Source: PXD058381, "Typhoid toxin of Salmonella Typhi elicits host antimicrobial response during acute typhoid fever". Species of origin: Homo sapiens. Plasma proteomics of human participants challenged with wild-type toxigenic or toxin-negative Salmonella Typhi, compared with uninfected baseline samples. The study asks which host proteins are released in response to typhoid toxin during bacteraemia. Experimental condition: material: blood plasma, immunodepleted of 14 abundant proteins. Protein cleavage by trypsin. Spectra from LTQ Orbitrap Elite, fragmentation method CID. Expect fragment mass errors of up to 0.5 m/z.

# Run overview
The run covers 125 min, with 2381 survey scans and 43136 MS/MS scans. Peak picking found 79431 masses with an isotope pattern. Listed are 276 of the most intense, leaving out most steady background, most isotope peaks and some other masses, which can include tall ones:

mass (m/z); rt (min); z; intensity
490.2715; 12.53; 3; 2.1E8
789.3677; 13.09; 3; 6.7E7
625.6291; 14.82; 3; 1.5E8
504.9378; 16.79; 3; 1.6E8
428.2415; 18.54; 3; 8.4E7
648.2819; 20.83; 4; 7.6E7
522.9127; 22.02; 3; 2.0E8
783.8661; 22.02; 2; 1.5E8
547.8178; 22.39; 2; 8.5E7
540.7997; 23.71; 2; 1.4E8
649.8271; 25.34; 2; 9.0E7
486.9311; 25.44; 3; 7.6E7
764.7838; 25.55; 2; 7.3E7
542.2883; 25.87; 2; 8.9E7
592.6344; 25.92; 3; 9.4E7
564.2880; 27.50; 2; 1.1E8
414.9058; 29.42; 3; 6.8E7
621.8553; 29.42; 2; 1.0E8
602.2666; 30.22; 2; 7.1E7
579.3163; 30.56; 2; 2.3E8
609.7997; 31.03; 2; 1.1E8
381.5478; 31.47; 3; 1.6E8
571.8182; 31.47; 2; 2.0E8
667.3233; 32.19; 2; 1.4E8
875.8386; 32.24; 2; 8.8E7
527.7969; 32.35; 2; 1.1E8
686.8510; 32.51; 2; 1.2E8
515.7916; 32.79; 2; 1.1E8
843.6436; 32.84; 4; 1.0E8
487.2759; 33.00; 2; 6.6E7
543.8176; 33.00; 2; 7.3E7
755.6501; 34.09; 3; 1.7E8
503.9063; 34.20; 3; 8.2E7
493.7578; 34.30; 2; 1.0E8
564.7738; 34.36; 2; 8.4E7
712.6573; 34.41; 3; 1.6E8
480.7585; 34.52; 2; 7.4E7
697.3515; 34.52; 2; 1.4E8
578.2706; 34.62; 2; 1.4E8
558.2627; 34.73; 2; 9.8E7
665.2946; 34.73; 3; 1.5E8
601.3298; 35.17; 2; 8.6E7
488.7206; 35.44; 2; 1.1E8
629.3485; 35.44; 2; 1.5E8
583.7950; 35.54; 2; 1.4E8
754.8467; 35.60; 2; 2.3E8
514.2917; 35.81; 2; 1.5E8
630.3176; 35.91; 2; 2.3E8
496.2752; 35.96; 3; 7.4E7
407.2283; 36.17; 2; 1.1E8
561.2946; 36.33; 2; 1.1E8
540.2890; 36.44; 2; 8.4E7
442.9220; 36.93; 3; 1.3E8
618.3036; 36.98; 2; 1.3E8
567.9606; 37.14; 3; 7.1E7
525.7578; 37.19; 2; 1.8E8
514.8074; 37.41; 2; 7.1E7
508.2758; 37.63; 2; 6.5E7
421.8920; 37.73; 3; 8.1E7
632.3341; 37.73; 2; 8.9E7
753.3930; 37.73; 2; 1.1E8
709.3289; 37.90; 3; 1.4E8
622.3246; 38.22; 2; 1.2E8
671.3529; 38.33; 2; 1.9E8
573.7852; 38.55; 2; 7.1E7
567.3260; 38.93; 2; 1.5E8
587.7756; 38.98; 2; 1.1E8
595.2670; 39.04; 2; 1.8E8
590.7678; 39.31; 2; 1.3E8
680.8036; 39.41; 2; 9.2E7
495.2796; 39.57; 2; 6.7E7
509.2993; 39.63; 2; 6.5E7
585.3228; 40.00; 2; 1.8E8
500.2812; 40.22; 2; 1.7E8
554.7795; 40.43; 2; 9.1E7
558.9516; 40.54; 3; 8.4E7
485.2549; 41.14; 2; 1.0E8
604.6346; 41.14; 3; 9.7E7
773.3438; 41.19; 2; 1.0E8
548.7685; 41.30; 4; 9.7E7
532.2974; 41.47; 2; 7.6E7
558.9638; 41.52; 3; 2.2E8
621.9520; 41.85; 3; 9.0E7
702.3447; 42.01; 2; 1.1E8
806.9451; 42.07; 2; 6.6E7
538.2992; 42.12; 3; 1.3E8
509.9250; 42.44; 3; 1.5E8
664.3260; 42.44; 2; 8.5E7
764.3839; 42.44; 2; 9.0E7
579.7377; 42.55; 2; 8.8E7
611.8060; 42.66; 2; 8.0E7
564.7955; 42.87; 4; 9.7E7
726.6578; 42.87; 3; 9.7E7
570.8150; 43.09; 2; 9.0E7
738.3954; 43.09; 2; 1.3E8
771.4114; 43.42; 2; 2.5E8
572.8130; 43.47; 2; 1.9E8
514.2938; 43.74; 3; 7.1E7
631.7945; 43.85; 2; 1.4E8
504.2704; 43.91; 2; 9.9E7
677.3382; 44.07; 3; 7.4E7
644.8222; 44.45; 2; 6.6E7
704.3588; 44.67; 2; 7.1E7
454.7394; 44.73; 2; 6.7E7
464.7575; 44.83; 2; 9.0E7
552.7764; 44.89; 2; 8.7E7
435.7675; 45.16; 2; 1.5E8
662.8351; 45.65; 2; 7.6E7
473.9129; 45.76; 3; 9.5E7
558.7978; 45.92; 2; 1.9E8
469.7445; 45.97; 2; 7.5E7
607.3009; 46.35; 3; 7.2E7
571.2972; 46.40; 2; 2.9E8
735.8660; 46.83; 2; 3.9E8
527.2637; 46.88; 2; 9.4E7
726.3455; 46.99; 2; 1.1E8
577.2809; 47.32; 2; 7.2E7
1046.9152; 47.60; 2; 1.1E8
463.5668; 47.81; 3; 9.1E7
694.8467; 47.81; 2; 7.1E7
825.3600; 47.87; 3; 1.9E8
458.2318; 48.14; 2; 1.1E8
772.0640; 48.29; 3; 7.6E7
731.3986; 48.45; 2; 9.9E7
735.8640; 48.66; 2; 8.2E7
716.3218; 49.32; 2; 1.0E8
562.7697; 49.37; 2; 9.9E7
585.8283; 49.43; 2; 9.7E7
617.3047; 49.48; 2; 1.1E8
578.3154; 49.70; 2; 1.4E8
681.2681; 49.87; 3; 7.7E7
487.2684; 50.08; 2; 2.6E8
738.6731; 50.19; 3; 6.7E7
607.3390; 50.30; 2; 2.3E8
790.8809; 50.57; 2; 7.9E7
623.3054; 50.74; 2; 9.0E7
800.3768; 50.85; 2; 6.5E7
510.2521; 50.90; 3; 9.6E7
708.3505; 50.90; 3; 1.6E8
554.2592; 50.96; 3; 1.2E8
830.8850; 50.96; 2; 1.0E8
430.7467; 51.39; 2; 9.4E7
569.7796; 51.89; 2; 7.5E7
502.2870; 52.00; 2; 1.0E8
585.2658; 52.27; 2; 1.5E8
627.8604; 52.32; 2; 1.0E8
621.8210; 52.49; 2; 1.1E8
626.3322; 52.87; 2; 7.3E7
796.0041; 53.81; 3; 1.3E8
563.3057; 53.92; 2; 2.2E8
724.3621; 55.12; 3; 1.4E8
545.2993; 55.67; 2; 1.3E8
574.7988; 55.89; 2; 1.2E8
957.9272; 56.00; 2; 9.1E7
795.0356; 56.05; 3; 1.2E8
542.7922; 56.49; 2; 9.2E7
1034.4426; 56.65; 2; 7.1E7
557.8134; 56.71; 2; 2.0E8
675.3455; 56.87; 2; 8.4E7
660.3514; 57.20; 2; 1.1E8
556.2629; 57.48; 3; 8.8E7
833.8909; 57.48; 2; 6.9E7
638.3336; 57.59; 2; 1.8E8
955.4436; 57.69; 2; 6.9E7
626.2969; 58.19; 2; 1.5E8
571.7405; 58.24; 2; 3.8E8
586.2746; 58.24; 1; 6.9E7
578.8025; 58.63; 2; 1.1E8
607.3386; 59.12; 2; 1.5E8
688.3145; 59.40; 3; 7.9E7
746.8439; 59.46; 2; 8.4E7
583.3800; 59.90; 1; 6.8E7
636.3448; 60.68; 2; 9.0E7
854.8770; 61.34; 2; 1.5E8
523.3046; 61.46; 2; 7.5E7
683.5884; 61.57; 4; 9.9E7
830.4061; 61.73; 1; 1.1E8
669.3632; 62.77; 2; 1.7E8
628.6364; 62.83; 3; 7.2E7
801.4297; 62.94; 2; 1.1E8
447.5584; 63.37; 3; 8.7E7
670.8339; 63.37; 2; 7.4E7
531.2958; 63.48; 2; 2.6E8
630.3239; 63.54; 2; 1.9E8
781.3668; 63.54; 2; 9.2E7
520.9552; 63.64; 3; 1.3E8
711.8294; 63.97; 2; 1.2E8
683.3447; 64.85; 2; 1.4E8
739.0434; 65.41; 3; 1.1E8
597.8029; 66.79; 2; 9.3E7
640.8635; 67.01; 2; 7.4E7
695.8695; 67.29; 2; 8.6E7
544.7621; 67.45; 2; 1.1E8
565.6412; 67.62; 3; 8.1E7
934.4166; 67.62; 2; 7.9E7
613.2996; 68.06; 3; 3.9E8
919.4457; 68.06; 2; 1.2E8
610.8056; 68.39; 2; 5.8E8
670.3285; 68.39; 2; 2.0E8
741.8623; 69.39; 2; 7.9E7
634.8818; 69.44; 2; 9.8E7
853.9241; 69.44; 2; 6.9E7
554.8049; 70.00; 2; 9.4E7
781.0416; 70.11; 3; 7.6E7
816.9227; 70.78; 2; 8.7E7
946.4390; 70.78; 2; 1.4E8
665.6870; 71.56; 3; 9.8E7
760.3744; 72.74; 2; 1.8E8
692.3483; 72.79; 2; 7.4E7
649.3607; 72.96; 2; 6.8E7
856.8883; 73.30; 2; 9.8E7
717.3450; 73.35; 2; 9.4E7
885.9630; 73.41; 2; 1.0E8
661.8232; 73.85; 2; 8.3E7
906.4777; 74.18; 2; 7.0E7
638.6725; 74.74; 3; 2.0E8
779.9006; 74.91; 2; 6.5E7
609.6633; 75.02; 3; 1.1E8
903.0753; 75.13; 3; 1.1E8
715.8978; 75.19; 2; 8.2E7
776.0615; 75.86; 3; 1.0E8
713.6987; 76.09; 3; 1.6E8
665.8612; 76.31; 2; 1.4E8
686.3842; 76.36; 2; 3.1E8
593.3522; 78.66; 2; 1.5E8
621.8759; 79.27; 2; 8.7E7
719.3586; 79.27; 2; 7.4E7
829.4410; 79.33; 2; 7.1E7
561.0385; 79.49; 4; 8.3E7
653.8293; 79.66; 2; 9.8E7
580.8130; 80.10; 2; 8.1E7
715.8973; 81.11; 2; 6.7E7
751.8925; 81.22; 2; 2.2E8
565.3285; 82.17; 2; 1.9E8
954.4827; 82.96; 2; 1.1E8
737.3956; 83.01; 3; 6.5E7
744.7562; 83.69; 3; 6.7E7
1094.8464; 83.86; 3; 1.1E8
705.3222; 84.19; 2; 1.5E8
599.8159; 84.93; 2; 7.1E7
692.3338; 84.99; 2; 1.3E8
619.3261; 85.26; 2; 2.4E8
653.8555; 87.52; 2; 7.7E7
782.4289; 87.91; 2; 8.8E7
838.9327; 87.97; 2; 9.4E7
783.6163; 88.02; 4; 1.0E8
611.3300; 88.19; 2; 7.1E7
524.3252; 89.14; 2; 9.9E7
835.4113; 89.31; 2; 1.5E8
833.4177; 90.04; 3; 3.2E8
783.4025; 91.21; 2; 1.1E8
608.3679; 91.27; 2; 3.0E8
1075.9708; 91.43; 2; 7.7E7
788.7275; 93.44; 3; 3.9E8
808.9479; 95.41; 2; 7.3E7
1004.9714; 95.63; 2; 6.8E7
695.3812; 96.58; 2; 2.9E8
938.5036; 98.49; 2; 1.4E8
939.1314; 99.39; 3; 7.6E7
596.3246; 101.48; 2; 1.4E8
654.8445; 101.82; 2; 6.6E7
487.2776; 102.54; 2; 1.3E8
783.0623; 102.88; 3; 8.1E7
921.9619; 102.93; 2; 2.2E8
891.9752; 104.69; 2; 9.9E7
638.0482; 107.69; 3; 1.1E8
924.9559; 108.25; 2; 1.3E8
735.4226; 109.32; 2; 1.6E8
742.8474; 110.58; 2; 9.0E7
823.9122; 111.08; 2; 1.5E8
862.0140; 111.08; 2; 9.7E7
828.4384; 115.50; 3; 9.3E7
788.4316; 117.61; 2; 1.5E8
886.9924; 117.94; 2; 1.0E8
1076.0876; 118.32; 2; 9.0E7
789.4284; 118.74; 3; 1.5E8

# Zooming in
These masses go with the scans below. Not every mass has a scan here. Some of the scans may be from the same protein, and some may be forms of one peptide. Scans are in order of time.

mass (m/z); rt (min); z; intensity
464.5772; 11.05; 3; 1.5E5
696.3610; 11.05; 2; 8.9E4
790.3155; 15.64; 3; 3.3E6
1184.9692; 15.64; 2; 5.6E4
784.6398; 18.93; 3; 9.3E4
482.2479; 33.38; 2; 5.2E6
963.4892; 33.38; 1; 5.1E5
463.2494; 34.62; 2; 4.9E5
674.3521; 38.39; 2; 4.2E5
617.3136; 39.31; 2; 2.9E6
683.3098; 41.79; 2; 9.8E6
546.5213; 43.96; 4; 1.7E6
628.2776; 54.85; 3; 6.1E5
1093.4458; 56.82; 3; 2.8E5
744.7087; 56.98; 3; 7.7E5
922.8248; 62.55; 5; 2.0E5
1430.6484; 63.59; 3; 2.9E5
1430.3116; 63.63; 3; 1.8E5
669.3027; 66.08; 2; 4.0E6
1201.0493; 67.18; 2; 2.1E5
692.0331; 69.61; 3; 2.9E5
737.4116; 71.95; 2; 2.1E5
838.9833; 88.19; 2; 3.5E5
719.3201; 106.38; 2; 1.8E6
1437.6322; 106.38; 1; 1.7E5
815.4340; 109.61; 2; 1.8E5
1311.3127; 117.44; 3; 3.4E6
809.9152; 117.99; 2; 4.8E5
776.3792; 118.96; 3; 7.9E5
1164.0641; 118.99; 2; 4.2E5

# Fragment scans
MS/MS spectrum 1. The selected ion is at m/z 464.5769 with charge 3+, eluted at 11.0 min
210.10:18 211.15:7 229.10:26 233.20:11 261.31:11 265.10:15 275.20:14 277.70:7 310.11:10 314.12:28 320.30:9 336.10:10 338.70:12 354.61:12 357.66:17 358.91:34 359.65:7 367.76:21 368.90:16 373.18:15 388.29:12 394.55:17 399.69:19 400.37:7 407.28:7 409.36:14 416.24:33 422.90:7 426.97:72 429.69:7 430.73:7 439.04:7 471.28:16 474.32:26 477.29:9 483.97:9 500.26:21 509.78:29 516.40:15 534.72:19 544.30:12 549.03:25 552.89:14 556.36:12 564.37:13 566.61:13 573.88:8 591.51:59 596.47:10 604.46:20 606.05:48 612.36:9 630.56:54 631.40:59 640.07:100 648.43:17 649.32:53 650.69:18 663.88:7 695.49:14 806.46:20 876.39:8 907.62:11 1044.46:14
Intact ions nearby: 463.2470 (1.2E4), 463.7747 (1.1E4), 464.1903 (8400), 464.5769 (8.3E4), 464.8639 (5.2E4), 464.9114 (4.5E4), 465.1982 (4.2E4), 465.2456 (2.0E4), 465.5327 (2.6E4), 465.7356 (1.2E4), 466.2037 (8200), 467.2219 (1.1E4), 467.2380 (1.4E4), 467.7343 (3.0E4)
Explained peaks:
- 261.31: y2
- 516.40: y5
- 630.56: y6
- 907.62: y8
- 1044.46: y9
- 591.51: y10(2+)
- 640.07: y11(2+)
- 426.97: y11(3+)
- 876.39: b7
- 439.04: b7(2+)
- 474.32: b8(2+)
- 509.78: b9(2+)
- 566.61: b10(2+)
- 416.24: b11(3+)
- 429.69: b7-H2O(2+)
- 320.30: a3
Peptide matches:
* IPHHNYNAAINK | 0.99
Source protein: Coagulation factor IX (F9, P00740)

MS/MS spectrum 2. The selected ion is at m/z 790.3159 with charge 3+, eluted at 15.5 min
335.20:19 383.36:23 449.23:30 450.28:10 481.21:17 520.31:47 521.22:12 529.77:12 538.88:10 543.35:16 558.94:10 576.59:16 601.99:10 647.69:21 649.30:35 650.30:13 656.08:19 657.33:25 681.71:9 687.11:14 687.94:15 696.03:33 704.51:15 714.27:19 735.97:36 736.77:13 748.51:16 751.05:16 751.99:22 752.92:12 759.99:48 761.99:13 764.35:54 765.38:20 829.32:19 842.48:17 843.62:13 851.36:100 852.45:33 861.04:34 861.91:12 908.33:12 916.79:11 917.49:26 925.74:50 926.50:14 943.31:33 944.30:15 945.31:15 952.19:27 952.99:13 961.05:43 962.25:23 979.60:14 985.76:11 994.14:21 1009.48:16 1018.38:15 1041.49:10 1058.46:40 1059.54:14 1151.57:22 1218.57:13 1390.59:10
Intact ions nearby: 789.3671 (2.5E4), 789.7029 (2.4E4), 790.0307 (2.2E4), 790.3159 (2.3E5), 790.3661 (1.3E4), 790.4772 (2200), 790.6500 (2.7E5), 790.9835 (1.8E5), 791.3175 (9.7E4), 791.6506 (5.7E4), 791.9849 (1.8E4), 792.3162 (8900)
Explained peaks:
- 335.20: y2
- 449.23: y3
- 520.31: y4
- 649.30: y5
- 764.35: y6
- 851.36: y7
- 1151.57: y10
- 576.59: y10(2+)
- 994.14: y17(2+)
- 383.36: b3
- 543.35: b4
- 657.33: b5
- 829.32: b7
- 1058.46: b9
- 529.77: b9(2+)
- 1218.57: b10
- 1390.59: b12
- 696.03: b12(2+)
- 759.99: b13(2+)
- 861.04: b15(2+)
- 925.74: b16(2+)
- 961.05: b17(2+)
- 761.99: y13-H2O(2+)
- 751.05: b13-H2O(2+)
- 1041.49: b9-NH3 or y18-H2O(2+)
- 450.28: y3 iso1
- 521.22: y4 iso1
- 650.30: y5 iso1
- 765.38: y6 iso1
- 852.45: y7 iso1
- 1059.54: b9 iso1
Peptide matches:
* RLLC(+57.02)NGDNDC(+57.02)GDQSDEANC(+57.02)R | 0.99
Source protein: Complement component C8 beta chain (C8B, P07358)

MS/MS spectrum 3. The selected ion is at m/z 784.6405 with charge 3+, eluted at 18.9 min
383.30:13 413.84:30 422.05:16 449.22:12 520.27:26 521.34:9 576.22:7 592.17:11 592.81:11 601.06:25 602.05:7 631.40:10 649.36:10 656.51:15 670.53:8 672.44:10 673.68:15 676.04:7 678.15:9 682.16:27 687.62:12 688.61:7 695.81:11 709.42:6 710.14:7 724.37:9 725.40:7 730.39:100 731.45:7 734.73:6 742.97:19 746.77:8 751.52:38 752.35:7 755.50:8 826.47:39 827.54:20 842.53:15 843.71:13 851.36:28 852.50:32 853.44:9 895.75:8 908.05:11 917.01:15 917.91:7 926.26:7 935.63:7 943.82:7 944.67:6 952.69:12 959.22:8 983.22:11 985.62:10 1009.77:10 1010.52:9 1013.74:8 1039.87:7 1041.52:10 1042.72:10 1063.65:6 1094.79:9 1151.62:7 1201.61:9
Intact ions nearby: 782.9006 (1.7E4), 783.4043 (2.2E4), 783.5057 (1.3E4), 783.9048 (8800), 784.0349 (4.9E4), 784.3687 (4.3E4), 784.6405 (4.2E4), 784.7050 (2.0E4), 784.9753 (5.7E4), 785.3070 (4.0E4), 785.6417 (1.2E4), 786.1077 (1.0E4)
Explained peaks:
- 449.22: y3
- 520.27: y4
- 649.36: y5
- 851.36: y7
- 1151.62: y10
- 576.22: y10(2+)
- 656.51: y11(2+)
- 985.62: y17(2+)
- 383.30: b3
- 926.26: b8
- 1041.52: b9
- 1201.61: b10
- 687.62: b12(2+)
- 751.52: b13(2+)
- 852.50: b15(2+)
- 917.01: b16(2+)
- 952.69: b17(2+)
- 1009.77: b18(2+)
- 908.05: b16-H2O(2+)
Peptide matches:
* RLLC(+57.02)N(-17.03)GDNDC(+57.02)GDQSDEANC(+57.02)R | 0.35
* RLLC(+57.02)NGDN(-17.03)DC(+57.02)GDQSDEANC(+57.02)R | 0.35
These differ only in where the modification sits.
Source protein: Complement component C8 beta chain (C8B, P07358), if the peptide is right

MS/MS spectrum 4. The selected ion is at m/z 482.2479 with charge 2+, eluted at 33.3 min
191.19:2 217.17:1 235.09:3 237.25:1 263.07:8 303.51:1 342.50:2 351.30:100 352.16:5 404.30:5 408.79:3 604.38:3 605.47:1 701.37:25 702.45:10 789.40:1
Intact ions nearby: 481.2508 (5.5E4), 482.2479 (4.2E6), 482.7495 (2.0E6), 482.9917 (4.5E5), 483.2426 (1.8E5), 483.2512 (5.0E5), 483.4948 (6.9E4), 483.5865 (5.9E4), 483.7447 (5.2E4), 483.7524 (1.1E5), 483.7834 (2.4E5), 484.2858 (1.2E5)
Explained peaks:
- 404.30: y3
- 604.38: y5
- 701.37: y6
- 351.30: y6(2+)
- 408.79: y7(2+)
- 263.07: b2
- 789.40: b7
- 235.09: a2
- 605.47: y5 iso1
- 702.45: y6 iso1
Peptide matches:
* FDPSLTQR | 0.99
Source protein: Alpha-2-antiplasmin (SERPINF2, P08697)

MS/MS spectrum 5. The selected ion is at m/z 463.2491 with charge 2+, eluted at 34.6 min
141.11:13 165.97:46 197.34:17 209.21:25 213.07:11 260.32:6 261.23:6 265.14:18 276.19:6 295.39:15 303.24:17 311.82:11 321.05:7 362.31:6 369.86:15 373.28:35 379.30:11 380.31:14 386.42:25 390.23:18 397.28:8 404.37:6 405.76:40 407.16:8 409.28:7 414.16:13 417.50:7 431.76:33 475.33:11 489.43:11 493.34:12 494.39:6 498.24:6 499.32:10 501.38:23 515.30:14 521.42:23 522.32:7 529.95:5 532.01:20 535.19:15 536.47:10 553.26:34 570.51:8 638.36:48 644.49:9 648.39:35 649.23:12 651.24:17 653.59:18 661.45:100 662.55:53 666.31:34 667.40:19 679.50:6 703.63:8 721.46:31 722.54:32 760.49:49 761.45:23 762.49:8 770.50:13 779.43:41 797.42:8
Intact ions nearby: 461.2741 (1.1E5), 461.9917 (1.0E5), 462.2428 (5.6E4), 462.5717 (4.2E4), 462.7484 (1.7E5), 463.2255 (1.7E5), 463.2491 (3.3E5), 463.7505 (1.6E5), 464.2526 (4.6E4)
Explained peaks:
- 260.32: y2
- 373.28: y3
- 501.38: y5
- 661.45: y6
- 760.49: y7
- 165.97: b1
- 265.14: b2
- 553.26: b5
- 666.31: b6
- 779.43: b7
- 407.16: b3-H2O
- 535.19: b5-H2O
- 397.28: a3
- 662.55: y6 iso1
- 667.40: b6 iso1
Peptide matches:
* (+27.99)-HVC(+57.02)GALLK | 0.90
Source protein: Afamin (AFM, P43652)

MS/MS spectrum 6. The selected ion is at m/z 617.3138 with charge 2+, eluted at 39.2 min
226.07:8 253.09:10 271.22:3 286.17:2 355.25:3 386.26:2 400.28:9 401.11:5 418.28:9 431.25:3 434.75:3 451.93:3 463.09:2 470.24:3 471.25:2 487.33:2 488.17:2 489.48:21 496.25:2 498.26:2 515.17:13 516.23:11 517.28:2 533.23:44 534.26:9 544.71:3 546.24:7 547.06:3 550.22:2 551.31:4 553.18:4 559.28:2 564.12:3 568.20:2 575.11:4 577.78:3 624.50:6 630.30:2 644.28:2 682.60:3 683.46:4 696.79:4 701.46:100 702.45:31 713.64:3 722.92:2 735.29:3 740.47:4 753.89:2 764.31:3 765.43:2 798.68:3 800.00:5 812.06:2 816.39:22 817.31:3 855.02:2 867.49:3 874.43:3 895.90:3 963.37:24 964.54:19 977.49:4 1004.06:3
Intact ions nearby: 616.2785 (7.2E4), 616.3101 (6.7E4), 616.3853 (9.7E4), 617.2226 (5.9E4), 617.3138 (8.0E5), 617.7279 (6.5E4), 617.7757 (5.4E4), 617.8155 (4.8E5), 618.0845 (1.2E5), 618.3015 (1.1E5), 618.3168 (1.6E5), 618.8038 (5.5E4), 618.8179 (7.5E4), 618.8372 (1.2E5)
Explained peaks:
- 701.46: y6
- 816.39: y7
- 963.37: y8
- 271.22: b2
- 418.28: b3
- 533.23: b4
- 630.30: b5
- 286.17: y2-NH3
- 386.26: y3-H2O
- 683.46: y6-H2O
- 253.09: b2-H2O
- 400.28: b3-H2O
- 515.17: b4-H2O
- 534.26: b4 iso1
- 702.45: y6 iso1
- 817.31: y7 iso1
- 964.54: y8 iso1
Peptide matches:
* (+27.99)-NKFDPSLTQR | 0.85
Source protein: Alpha-2-antiplasmin (SERPINF2, P08697)

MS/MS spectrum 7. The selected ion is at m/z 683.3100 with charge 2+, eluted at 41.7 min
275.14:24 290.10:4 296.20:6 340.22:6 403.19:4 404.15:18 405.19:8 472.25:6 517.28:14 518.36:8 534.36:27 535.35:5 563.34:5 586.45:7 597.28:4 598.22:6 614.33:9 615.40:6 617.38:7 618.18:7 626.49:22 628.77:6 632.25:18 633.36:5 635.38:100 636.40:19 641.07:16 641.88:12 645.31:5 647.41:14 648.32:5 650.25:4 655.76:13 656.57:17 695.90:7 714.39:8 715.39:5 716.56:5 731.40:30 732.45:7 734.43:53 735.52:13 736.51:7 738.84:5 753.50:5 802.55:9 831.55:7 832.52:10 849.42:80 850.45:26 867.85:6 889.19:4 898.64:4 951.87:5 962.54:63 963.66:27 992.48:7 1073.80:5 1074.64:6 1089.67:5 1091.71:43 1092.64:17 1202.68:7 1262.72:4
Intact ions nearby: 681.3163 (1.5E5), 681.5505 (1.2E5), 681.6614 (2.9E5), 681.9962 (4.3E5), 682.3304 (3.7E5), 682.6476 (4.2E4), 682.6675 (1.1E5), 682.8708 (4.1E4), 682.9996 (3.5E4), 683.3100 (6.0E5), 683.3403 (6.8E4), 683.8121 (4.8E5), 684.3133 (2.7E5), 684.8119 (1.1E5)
Explained peaks:
- 534.36: y4
- 635.38: y5
- 734.43: y6
- 849.42: y7
- 962.54: y8
- 1091.71: y9
- 626.49: y10(2+)
- 275.14: b2
- 404.15: b3
- 517.28: b4
- 632.25: b5
- 731.40: b6
- 992.48: b8
- 617.38: y5-H2O
- 831.55: y7-H2O
- 1074.64: y9-NH3
- 614.33: b5-H2O
- 714.39: b6-NH3
- 1202.68: b10-NH3
- 832.52: b7 or y7-NH3
- 535.35: y4 iso1
- 633.36: b5 iso1
- 636.40: y5 iso1
- 732.45: b6 iso1
- 735.52: y6 iso1
- 850.45: y7 iso1
- 963.66: y8 iso1
- 1092.64: y9 iso1
Peptide matches:
* NC(+57.02)ELDVTC(+57.02)NIK | 0.99
Source protein: Coagulation factor IX (F9, P00740)

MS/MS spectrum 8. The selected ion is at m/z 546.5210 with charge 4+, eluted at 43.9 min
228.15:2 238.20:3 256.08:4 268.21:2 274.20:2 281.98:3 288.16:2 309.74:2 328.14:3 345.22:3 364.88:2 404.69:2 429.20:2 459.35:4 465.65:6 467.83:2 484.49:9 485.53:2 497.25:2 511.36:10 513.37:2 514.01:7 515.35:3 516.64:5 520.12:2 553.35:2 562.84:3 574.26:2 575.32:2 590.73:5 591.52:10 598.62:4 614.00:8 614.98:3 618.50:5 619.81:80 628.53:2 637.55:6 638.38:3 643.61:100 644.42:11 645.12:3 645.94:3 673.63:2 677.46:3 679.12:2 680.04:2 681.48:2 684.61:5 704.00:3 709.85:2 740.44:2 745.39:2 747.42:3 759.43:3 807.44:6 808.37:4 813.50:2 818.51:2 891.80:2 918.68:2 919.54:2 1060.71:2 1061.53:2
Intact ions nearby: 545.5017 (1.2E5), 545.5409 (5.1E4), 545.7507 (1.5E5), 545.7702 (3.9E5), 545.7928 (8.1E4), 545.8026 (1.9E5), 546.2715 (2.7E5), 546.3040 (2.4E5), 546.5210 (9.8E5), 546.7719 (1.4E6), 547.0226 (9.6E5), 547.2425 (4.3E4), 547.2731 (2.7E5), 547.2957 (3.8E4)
Explained peaks:
- 643.61: y11(2+)
- 511.36: b4
- 619.81: b11(2+)
Peptide matches:
* FDTFSSLVPEDSPHVGHRR | 0.35
* LNESTFDTQITKKM(+15.99)GYYK | 0.15
The fragments do not clearly separate these candidates.
Source protein: Uncharacterized protein KIAA1671 (KIAA1671, Q9BY89), if the peptide is right

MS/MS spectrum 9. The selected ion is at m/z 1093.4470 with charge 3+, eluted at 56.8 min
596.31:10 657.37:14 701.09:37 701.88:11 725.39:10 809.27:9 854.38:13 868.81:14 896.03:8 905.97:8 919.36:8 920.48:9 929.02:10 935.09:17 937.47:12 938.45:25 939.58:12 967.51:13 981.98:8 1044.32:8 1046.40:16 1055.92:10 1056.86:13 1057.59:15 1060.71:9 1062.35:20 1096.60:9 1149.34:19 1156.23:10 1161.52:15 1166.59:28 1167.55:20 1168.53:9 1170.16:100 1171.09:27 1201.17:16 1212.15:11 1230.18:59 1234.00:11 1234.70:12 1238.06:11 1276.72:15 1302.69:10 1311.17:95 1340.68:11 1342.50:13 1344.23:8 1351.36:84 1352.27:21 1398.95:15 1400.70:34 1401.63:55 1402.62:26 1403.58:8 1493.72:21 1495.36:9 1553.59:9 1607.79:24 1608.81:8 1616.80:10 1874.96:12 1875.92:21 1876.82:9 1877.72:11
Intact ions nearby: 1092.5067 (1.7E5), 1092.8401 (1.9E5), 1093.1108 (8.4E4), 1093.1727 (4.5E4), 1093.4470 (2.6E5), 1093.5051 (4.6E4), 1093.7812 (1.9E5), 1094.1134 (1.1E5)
Explained peaks: no ion series assigned
Peptide matches: unassigned

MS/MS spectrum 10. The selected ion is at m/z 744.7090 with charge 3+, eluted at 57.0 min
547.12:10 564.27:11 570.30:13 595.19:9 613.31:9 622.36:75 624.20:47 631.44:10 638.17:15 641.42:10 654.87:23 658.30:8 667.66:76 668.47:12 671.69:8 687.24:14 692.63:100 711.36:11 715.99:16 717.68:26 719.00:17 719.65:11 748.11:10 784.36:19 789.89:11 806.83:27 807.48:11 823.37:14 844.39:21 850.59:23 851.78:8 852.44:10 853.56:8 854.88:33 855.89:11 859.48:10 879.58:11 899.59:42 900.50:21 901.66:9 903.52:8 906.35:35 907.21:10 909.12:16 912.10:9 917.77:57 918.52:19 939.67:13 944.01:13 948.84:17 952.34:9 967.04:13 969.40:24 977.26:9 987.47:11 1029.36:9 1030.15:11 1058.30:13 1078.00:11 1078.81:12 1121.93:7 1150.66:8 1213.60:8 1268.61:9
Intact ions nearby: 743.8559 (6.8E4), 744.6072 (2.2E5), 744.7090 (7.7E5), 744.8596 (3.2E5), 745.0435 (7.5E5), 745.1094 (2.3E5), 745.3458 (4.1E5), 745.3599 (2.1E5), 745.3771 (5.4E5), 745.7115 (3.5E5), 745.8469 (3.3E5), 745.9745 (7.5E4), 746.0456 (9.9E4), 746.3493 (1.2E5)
Explained peaks:
- 850.59: y7
- 547.12: y9(2+)
- 624.20: y11(2+)
- 667.66: y12(2+)
- 917.77: y16(2+)
- 784.36: b6
- 899.59: b7
- 879.58: b15(2+)
- 851.78: y7 iso1
- 900.50: b7 iso1
Peptide matches:
* (+27.99)-ELKEQQDSPGNKDFLQSLK | 0.75
Source protein: Alpha-2-antiplasmin (SERPINF2, P08697), if the peptide is right

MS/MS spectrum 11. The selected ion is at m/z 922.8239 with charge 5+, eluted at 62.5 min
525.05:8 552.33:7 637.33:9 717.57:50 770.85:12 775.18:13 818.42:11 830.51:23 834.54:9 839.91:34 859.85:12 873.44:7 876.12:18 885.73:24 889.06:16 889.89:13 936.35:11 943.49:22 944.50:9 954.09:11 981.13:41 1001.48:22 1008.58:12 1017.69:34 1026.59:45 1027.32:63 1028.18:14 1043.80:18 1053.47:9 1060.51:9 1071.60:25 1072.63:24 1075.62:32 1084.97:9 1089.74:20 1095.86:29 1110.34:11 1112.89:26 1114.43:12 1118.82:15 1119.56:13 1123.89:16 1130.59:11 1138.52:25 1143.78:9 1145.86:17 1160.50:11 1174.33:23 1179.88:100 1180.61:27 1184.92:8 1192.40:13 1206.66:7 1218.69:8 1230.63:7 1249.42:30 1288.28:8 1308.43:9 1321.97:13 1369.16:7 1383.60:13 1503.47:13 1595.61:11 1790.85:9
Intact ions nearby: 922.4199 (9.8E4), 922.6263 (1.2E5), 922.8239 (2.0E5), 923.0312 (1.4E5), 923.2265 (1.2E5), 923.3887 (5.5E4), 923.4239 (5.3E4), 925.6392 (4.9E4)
Explained peaks:
- 839.91: y14(2+)
- 954.09: y16(2+)
- 1075.62: y18(2+)
- 1192.40: y20(2+)
- 1249.42: y21(2+)
- 981.13: y25(3+)
- 1179.88: y30(3+)
- 717.57: b5
- 830.51: b6
- 943.49: b7
- 1071.60: b8
- 1383.60: b11
- 834.54: b13(2+)
- 1369.16: y23-H2O(2+)
- 1118.82: y28(3+) or y19(2+)
- 944.50: b7 iso1
Peptide matches:
* YRYAYLLQPSQFHGEPC(+57.02)NFSDKEVEDC(+57.02)VTN(+0.98)RPC(+57.02)GSQVR isolated at M+2 | 0.65
* YRYAYLLQPSQFHGEPC(+57.02)NFSDKEVEDC(+57.02)VTNRPC(+57.02)GSQ(+0.98)VR isolated at M+2 | 0.15
Source protein: Complement component C8 beta chain (C8B, P07358), if the peptide is right

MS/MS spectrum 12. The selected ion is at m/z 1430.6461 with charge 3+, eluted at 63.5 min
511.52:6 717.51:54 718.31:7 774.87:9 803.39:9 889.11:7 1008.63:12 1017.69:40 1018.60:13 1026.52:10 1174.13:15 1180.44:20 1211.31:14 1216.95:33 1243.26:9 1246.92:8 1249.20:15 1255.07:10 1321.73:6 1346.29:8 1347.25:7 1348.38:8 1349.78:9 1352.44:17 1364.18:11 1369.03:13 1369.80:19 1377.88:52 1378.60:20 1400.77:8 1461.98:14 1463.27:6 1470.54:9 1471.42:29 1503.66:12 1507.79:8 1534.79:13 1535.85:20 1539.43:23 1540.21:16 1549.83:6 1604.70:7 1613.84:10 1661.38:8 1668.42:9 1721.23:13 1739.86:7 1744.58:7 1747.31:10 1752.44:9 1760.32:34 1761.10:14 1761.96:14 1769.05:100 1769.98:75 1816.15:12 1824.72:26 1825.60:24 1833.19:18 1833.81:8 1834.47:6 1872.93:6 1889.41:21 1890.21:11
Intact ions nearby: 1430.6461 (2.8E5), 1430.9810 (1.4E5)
Explained peaks:
- 803.39: y7
- 774.87: y13(2+)
- 889.11: y15(2+)
- 1017.69: y17(2+)
- 1249.20: y21(2+)
- 1377.88: y23(2+)
- 1470.54: y25(2+)
- 1539.43: y26(2+)
- 1769.05: y30(2+)
- 1833.19: y31(2+)
- 1889.41: y32(2+)
- 511.52: b4
- 1534.79: b13
- 1613.84: b14-H2O
Peptide matches:
* YAYLLQPSQFHGEPC(+57.02)NFSDKEVEDC(+57.02)VTNRPC(+57.02)GSQVR isolated at M+2 | 0.75
* YAYLLQPSQFHGEPC(+57.02)N(+0.98)FSDKEVEDC(+57.02)VTNRPC(+57.02)GSQVR isolated at M+1 | 0.05
Either deamidation, or the instrument picked a heavier isotope.
Source protein: Complement component C8 beta chain (C8B, P07358), if the peptide is right

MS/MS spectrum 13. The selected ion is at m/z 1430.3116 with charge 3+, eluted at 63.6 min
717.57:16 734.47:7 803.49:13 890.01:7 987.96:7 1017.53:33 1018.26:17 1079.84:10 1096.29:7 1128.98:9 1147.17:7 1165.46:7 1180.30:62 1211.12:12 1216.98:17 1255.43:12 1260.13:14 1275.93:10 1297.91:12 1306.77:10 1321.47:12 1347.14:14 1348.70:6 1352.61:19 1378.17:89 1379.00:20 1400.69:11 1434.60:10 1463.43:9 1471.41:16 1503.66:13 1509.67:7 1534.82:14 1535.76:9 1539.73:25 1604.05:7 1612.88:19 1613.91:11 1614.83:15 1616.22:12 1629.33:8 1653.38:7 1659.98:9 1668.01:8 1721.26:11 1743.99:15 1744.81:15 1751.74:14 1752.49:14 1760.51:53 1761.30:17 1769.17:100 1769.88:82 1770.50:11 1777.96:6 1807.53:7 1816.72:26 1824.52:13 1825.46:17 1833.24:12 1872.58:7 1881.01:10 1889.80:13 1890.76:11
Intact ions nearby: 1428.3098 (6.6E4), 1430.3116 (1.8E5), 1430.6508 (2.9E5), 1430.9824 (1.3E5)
Explained peaks:
- 803.49: y7
- 1434.60: y12
- 1777.96: y15
- 717.57: y18(3+)
- 1378.17: y23(2+)
- 1471.41: y25(2+)
- 1539.73: y26(2+)
- 1769.17: y30(2+)
- 1180.30: y30(3+)
- 1833.24: y31(2+)
- 1352.61: y34(3+)
- 1348.70: b11
- 1534.82: b13
- 1743.99: b29(2+)
- 1872.58: b31(2+)
- 1760.51: y30-H2O(2+)
- 1824.52: y31-H2O(2+)
- 1881.01: y32-H2O(2+)
- 734.47: b6-H2O
- 1614.83: b14-NH3
- 1018.26: y17(2+) or b17-H2O(2+)
- 1889.80: y32(2+) or y16-NH3
- 1535.76: b13 iso1
Peptide matches:
* YAYLLQPSQFHGEPC(+57.02)NFSDKEVEDC(+57.02)VTN(+0.98)RPC(+57.02)GSQVR | 0.45
* YAYLLQPSQFHGEPC(+57.02)N(+0.98)FSDKEVEDC(+57.02)VTNRPC(+57.02)GSQVR | 0.25
These differ only in where the modification sits.
Source protein: Complement component C8 beta chain (C8B, P07358), if the peptide is right

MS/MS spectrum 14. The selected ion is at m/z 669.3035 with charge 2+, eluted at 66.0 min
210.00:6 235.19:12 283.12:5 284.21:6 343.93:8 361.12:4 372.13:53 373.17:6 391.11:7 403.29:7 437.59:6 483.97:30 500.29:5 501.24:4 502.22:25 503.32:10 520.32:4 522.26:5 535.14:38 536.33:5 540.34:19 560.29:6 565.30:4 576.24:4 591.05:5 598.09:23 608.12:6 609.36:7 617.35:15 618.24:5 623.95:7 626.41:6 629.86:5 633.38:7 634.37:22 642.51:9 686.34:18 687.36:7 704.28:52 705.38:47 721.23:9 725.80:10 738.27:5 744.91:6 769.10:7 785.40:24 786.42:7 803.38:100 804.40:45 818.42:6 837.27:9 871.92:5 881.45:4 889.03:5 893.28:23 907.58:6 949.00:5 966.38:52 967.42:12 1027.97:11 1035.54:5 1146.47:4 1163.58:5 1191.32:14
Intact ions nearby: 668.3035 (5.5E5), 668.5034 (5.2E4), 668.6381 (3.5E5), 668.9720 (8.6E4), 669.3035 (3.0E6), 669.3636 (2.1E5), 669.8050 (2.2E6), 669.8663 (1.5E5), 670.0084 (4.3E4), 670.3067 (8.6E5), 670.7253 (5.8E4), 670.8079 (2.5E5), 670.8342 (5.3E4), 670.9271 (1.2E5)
Explained peaks:
- 284.21: y2
- 502.22: y4
- 617.35: y5
- 704.28: y6
- 803.38: y7
- 966.38: y8
- 483.97: y8(2+)
- 540.34: y9(2+)
- 598.09: y10(2+)
- 372.13: b3
- 535.14: b4
- 634.37: b5
- 721.23: b6
- 1191.32: b10
- 686.34: y6-H2O
- 785.40: y7-H2O
- 373.17: b3 iso1
- 503.32: y4 iso1
- 536.33: b4 iso1
- 618.24: y5 iso1
- 687.36: y6-H2O iso1
- 804.40: y7 iso1
- 967.42: y8 iso1
Peptide matches:
* (+27.99)-DDLYVSDAFHK | 0.90
Source protein: Antithrombin-III (SERPINC1, P01008)

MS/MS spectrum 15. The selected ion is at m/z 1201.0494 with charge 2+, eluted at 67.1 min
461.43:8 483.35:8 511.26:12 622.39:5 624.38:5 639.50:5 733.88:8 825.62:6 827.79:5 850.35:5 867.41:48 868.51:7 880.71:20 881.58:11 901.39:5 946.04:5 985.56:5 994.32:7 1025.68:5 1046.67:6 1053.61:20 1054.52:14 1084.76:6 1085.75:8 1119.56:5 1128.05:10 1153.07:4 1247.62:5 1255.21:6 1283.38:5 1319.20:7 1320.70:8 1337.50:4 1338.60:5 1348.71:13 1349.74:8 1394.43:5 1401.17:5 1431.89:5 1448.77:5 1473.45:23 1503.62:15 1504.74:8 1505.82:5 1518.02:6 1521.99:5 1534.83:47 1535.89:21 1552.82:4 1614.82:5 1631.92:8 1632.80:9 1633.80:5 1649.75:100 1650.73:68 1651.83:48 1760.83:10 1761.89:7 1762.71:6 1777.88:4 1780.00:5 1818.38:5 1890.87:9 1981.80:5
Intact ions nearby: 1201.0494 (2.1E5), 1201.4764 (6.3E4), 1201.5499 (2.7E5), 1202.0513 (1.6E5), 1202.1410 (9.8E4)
Explained peaks:
- 867.41: y7
- 1053.61: y9
- 1337.50: y11
- 1552.82: y13
- 1649.75: y14
- 825.62: y14(2+)
- 1777.88: y15
- 1890.87: y16
- 946.04: y16(2+)
- 511.26: b4
- 624.38: b5
- 1348.71: b11
- 1534.83: b13
- 1631.92: b14
- 1128.05: b19(2+)
- 850.35: y7-NH3
- 1448.77: y12-NH3
- 1632.80: y14-NH3
- 1760.83: y15-NH3
- 880.71: y15-H2O(2+)
- 1046.67: b9-H2O
- 1614.82: b14-NH3
- 483.35: a4
- 1320.70: a11
- 868.51: y7 iso1
- 1054.52: y9 iso1
- 1349.74: b11 iso1
- 1535.89: b13 iso1
- 1633.80: y14-NH3 iso1
- 1650.73: y14 iso1
- 1761.89: y15-NH3 iso1
Peptide matches:
* YAYLLQPSQFHGEPC(+57.02)NFSDK | 0.99
Source protein: Complement component C8 beta chain (C8B, P07358)

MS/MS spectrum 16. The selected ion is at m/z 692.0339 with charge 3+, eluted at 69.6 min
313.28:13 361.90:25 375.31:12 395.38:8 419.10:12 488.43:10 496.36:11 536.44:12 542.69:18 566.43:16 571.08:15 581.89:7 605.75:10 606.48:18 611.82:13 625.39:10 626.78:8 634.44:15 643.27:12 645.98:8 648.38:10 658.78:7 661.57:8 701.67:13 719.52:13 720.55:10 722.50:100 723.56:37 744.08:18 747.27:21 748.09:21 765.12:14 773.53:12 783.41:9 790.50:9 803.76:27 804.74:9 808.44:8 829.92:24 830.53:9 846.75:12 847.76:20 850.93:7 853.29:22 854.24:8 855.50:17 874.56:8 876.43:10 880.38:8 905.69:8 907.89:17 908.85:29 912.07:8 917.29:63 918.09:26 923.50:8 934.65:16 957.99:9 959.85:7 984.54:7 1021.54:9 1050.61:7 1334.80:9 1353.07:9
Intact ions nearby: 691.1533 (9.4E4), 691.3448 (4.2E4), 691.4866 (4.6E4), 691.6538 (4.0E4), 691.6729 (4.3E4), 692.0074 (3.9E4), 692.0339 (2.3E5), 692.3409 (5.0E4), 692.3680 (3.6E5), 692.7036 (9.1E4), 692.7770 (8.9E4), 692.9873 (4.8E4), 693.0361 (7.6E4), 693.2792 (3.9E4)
Explained peaks:
- 375.31: y3
- 488.43: y4
- 625.39: y5
- 313.28: y5(2+)
- 722.50: y6
- 542.69: y9(2+)
- 571.08: y10(2+)
- 643.27: y12(2+)
- 747.27: y14(2+)
- 803.76: y15(2+)
- 853.29: y16(2+)
- 917.29: y17(2+)
- 719.52: b6
- 790.50: b7
- 847.76: b8
- 934.65: b9
- 496.36: b10(2+)
- 773.53: b7-NH3
- 830.53: b8-NH3
- 1334.80: b13-H2O
- 723.56: y6 iso1
Peptide matches:
* LQQVLHAGSGPC(+47.98)LPHLLSR | 0.85
Source protein: Alpha-2-antiplasmin (SERPINF2, P08697)

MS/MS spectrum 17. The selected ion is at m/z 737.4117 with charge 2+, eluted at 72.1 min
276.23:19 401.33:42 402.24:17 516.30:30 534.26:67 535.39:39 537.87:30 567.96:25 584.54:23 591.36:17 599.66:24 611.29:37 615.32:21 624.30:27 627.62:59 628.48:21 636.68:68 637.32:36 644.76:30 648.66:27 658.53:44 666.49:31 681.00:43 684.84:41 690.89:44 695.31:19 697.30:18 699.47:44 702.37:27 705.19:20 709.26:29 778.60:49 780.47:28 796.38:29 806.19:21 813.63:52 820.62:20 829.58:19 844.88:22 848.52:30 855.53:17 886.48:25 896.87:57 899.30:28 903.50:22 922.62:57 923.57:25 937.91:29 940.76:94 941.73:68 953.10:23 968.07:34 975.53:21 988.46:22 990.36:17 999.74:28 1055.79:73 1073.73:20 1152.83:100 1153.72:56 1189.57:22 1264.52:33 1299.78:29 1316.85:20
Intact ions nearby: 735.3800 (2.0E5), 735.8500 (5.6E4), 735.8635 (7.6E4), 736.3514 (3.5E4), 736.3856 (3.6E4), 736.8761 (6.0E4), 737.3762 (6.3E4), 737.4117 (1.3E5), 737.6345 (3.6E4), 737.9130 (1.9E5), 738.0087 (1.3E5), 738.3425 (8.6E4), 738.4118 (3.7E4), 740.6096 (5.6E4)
Explained peaks:
- 627.62: y5
- 940.76: y8
- 1055.79: y9
- 1152.83: y10
- 534.26: b4
- 1073.73: b9
- 1299.78: b11
- 516.30: b4-H2O
- 829.58: b7-H2O
- 401.33: y3 or b3-H2O
- 628.48: y5 iso1
- 941.73: y8 iso1
- 1153.72: y10 iso1
Peptide matches:
* (+27.99)-RHPDLSIPELLR | 0.80
Source protein: Afamin (AFM, P43652), if the peptide is right

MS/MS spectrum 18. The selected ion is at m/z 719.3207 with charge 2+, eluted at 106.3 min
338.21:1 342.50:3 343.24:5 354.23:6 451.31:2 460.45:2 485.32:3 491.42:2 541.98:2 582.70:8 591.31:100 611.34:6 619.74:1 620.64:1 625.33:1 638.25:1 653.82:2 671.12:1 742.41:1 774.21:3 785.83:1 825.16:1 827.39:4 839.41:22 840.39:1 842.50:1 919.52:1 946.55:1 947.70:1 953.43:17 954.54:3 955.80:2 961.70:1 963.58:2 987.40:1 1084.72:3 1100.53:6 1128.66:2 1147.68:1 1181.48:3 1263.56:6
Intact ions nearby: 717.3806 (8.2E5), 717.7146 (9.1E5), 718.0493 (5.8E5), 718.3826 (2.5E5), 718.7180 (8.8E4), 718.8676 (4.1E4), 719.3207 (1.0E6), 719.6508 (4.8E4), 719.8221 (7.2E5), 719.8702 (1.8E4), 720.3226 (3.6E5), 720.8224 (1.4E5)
Explained peaks:
- 338.21: y2
- 451.31: y3
- 611.34: y4
- 839.41: y6
- 953.43: y7
- 1181.48: y9
- 591.31: y9(2+)
- 354.23: b3
- 485.32: b4
- 827.39: b7
- 987.40: b8
- 1100.53: b9
- 1263.56: b10
- 582.70: y9-NH3(2+) or y9-H2O(2+)
- 840.39: y6 iso1
- 954.54: y7 iso1
Peptide matches:
* (+27.99)-DIPMNPMC(+57.02)IYR | 0.90
Source protein: Antithrombin-III (SERPINC1, P01008)

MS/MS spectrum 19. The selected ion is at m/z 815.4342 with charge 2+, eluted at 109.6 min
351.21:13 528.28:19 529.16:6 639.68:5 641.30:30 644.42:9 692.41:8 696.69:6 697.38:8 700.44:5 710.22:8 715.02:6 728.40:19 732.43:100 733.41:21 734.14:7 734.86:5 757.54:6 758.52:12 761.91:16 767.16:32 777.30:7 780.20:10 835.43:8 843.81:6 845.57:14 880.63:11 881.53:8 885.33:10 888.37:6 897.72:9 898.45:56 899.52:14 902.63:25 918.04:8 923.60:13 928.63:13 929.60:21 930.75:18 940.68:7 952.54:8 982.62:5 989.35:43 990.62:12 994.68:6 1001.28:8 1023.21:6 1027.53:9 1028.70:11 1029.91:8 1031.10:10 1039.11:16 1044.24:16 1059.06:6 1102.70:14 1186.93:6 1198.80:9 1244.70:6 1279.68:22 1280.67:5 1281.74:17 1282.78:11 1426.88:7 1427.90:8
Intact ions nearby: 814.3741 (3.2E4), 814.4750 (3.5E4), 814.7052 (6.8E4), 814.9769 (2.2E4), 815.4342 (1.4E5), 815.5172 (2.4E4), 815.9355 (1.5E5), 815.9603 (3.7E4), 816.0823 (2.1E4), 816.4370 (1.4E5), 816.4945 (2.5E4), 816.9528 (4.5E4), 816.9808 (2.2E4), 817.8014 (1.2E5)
Explained peaks:
- 351.21: y3
- 732.43: y7
- 845.57: y8
- 902.63: y9
- 989.35: y10
- 1102.70: y11
- 644.42: y13(2+)
- 528.28: b5
- 641.30: b6
- 728.40: b7
- 898.45: b9
- 1279.68: b13
- 1426.88: b14
- 692.41: y14-H2O(2+)
- 700.44: a7
- 529.16: b5 iso1
- 733.41: y7 iso1
- 899.52: b9 iso1
- 1280.67: b13 iso1
Peptide matches:
* (+27.99)-LSNNALSGLPQGVFGK | 0.80
* LS(+27.99)NNALSGLPQGVFGK | 0.05
These differ only in where the modification sits.
Source protein: Carboxypeptidase N subunit 2 (CPN2, P22792)

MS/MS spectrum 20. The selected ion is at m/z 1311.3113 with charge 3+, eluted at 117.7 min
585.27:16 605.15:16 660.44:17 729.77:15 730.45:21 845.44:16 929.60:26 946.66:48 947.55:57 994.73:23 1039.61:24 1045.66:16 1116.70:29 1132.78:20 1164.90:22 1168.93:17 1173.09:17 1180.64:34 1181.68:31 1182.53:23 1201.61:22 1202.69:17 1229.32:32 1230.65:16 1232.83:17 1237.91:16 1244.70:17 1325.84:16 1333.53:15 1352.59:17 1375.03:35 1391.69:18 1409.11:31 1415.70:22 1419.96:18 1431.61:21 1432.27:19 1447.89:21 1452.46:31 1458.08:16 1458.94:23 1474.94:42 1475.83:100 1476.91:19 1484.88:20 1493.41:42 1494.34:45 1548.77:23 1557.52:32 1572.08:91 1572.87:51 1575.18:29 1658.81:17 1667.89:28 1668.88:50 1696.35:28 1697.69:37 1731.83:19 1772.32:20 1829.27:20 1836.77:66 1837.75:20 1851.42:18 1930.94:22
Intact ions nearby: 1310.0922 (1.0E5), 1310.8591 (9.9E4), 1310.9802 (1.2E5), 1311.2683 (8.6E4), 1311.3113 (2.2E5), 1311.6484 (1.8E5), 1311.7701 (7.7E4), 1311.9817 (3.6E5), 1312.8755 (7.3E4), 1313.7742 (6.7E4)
Explained peaks:
- 946.66: y8
- 1045.66: y9
- 1116.70: y10
- 1474.94: y13
- 1731.83: y15
- 1180.64: y21(2+)
- 1201.61: b12
- 1458.94: b14
- 1572.08: b15
- 1668.88: b16
- 1164.90: b22(2+)
- 1229.32: b23(2+)
- 1493.41: b28(2+)
- 1557.52: b29(2+)
- 1836.77: b34(2+)
- 929.60: y8-NH3
- 1202.69: b12 iso1
Peptide matches:
* GGASEHITTLAYQELPTADLMQEWGDAVQYNPAIIK isolated at M+1 | 0.70
* GGASEHITTLAYQ(+0.98)ELPTADLMQEWGDAVQYNPAIIK | 0.10
Source protein: Complement component C8 beta chain (C8B, P07358), if the peptide is right

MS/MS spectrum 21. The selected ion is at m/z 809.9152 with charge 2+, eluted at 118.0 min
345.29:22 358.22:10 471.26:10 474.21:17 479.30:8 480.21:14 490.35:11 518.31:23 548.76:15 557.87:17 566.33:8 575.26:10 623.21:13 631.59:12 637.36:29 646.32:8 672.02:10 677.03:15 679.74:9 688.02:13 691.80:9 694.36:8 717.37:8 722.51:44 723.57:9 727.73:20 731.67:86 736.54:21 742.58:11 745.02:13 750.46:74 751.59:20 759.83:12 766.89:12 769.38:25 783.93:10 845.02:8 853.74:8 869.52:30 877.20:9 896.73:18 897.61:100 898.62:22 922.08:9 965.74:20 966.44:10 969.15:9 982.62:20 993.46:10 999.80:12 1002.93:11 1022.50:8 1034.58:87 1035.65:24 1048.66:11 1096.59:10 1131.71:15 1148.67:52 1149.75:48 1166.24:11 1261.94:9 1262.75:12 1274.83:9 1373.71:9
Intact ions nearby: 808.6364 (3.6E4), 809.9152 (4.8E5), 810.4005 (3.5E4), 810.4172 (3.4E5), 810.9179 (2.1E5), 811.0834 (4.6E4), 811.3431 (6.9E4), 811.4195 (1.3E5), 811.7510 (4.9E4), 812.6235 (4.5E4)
Explained peaks:
- 345.29: y3
- 474.21: y4
- 637.36: y5
- 750.46: y6
- 897.61: y7
- 1034.58: y8
- 1148.67: y9
- 631.59: y10(2+)
- 731.67: y12(2+)
- 358.22: b3
- 471.26: b4
- 722.51: b6
- 869.52: b7
- 982.62: b8
- 1373.71: b11
- 694.36: a6
- 723.57: b6 iso1
- 751.59: y6 iso1
- 898.62: y7 iso1
- 1035.65: y8 iso1
- 1149.75: y9 iso1
Peptide matches:
* (+27.99)-ESLLNHFLYEVAR | 0.80
* ES(+27.99)LLNHFLYEVAR | 0.05
These differ only in where the modification sits.
Source protein: Afamin (AFM, P43652)

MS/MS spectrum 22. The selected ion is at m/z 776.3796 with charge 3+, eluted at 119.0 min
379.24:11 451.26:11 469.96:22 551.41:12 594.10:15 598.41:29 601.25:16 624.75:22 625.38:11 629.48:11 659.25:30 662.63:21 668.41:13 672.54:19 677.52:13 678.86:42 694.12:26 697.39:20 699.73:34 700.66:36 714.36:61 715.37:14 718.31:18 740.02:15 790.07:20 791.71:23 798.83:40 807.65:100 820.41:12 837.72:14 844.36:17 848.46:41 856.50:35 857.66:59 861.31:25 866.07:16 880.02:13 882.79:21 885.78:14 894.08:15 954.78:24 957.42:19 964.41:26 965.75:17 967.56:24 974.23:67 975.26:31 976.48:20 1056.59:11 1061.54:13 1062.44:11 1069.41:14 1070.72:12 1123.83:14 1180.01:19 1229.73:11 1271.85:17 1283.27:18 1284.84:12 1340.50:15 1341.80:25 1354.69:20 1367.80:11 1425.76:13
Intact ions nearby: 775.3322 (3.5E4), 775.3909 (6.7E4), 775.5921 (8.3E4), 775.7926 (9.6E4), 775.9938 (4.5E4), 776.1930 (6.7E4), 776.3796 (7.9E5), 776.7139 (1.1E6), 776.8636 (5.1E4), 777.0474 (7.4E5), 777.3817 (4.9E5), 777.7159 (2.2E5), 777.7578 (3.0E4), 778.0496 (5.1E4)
Explained peaks:
- 379.24: y3
- 668.41: y6
- 856.50: y8
- 1056.59: y10
- 677.52: y13(2+)
- 807.65: y15(2+)
- 601.25: b5
- 714.36: b6
- 861.31: b7
- 1061.54: b9
- 866.07: b16(2+)
- 844.36: b7-NH3
- 957.42: b8-NH3
- 715.37: b6 iso1
- 1062.44: b9 iso1
Peptide matches:
* (+27.99)-NDNDNIFLSPLSISTAFAMTK | 0.35
Source protein: Antithrombin-III (SERPINC1, P01008), if the peptide is right

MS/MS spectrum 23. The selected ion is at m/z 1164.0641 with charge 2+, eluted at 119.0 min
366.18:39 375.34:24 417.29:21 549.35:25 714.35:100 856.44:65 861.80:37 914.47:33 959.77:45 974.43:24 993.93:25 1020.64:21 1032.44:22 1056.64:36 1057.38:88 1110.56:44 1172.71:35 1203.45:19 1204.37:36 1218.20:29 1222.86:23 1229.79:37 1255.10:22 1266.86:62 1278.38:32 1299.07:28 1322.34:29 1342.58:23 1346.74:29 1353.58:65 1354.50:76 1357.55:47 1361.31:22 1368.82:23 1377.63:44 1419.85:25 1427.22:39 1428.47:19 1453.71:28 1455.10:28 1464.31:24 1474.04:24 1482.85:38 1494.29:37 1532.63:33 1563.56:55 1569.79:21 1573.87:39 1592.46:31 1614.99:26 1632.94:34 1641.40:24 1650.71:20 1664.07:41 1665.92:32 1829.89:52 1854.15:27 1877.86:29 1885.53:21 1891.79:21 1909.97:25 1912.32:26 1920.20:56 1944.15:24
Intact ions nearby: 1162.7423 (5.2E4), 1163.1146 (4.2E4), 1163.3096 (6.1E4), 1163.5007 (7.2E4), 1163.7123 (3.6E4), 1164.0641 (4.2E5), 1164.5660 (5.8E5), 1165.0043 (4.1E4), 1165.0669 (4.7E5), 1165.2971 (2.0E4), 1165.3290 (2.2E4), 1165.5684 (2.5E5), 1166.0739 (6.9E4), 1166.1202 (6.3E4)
Explained peaks:
- 856.44: y8
- 1056.64: y10
- 1266.86: y12
- 1353.58: y13
- 714.35: b6
- 974.43: b8
- 1877.86: b17
- 1453.71: b13-H2O
Peptide matches:
* (+27.99)-NDNDNIFLSPLSISTAFAMTK | 0.40
Source protein: Antithrombin-III (SERPINC1, P01008), if the peptide is right

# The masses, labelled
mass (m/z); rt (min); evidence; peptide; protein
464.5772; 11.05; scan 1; IPHHNYNAAINK; F9
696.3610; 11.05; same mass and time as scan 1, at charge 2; IPHHNYNAAINK; F9
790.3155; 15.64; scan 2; RLLC(+57.02)NGDNDC(+57.02)GDQSDEANC(+57.02)R; C8B
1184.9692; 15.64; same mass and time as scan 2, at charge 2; RLLC(+57.02)NGDNDC(+57.02)GDQSDEANC(+57.02)R; C8B
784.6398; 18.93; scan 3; RLLC(+57.02)N(-17.03)GDNDC(+57.02)GDQSDEANC(+57.02)R (only a guess); C8B, if the peptide is right
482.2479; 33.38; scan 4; FDPSLTQR; SERPINF2
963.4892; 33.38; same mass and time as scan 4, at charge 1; FDPSLTQR; SERPINF2
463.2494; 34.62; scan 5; (+27.99)-HVC(+57.02)GALLK; AFM
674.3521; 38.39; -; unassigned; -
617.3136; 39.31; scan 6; (+27.99)-NKFDPSLTQR; SERPINF2
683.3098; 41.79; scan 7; NC(+57.02)ELDVTC(+57.02)NIK; F9
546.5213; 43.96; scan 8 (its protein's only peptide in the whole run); FDTFSSLVPEDSPHVGHRR (only a guess); KIAA1671, if the peptide is right (rests on one peptide)
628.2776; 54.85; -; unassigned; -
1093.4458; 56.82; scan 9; unassigned; -
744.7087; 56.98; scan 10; (+27.99)-ELKEQQDSPGNKDFLQSLK (uncertain); SERPINF2, if the peptide is right
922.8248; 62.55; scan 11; YRYAYLLQPSQFHGEPC(+57.02)NFSDKEVEDC(+57.02)VTN(+0.98)RPC(+57.02)GSQVR isolated at M+2 (uncertain); C8B, if the peptide is right
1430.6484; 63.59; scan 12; YAYLLQPSQFHGEPC(+57.02)NFSDKEVEDC(+57.02)VTNRPC(+57.02)GSQVR isolated at M+2 (uncertain); C8B, if the peptide is right
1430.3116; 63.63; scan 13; YAYLLQPSQFHGEPC(+57.02)NFSDKEVEDC(+57.02)VTN(+0.98)RPC(+57.02)GSQVR (only a guess); C8B, if the peptide is right
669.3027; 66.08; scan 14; (+27.99)-DDLYVSDAFHK; SERPINC1
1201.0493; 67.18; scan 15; YAYLLQPSQFHGEPC(+57.02)NFSDK; C8B
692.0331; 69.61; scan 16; LQQVLHAGSGPC(+47.98)LPHLLSR; SERPINF2
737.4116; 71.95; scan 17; (+27.99)-RHPDLSIPELLR (uncertain); AFM, if the peptide is right
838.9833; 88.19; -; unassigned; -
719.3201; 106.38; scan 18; (+27.99)-DIPMNPMC(+57.02)IYR; SERPINC1
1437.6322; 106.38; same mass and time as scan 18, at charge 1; (+27.99)-DIPMNPMC(+57.02)IYR; SERPINC1
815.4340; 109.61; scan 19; (+27.99)-LSNNALSGLPQGVFGK (site uncertain); CPN2
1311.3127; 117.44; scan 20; GGASEHITTLAYQELPTADLMQEWGDAVQYNPAIIK isolated at M+1 (uncertain); C8B, if the peptide is right
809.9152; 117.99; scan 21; (+27.99)-ESLLNHFLYEVAR (site uncertain); AFM
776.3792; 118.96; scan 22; (+27.99)-NDNDNIFLSPLSISTAFAMTK (only a guess); SERPINC1, if the peptide is right
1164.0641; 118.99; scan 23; (+27.99)-NDNDNIFLSPLSISTAFAMTK (only a guess); SERPINC1, if the peptide is right

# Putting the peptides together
- Scans 1 and 7: 2 peptides of Coagulation factor IX (F9, P00740). These scans cover residues 127-137 and 300-311 of its 461 residues.
- Scans 2 and 15: 2 peptides of Complement component C8 beta chain (C8B, P07358). These scans cover residues 86-105 and 137-156 of its 591 residues. Scans 3, 11, 12, 13 and 20 may belong here too.
- Scans 4, 6 and 16: 3 peptides of Alpha-2-antiplasmin (SERPINF2, P08697). These scans cover residues 132-150 and 243-252 of its 491 residues. Scan 10 may belong here too.
- Scans 5 and 21: 2 peptides of Afamin (AFM, P43652). These scans cover residues 156-168 and 222-229 of its 599 residues. Scan 17 may belong here too.
- Scans 14 and 18: 2 peptides of Antithrombin-III (SERPINC1, P01008). These scans cover residues 46-56 and 392-402 of its 464 residues. Scans 22 and 23 may belong here too.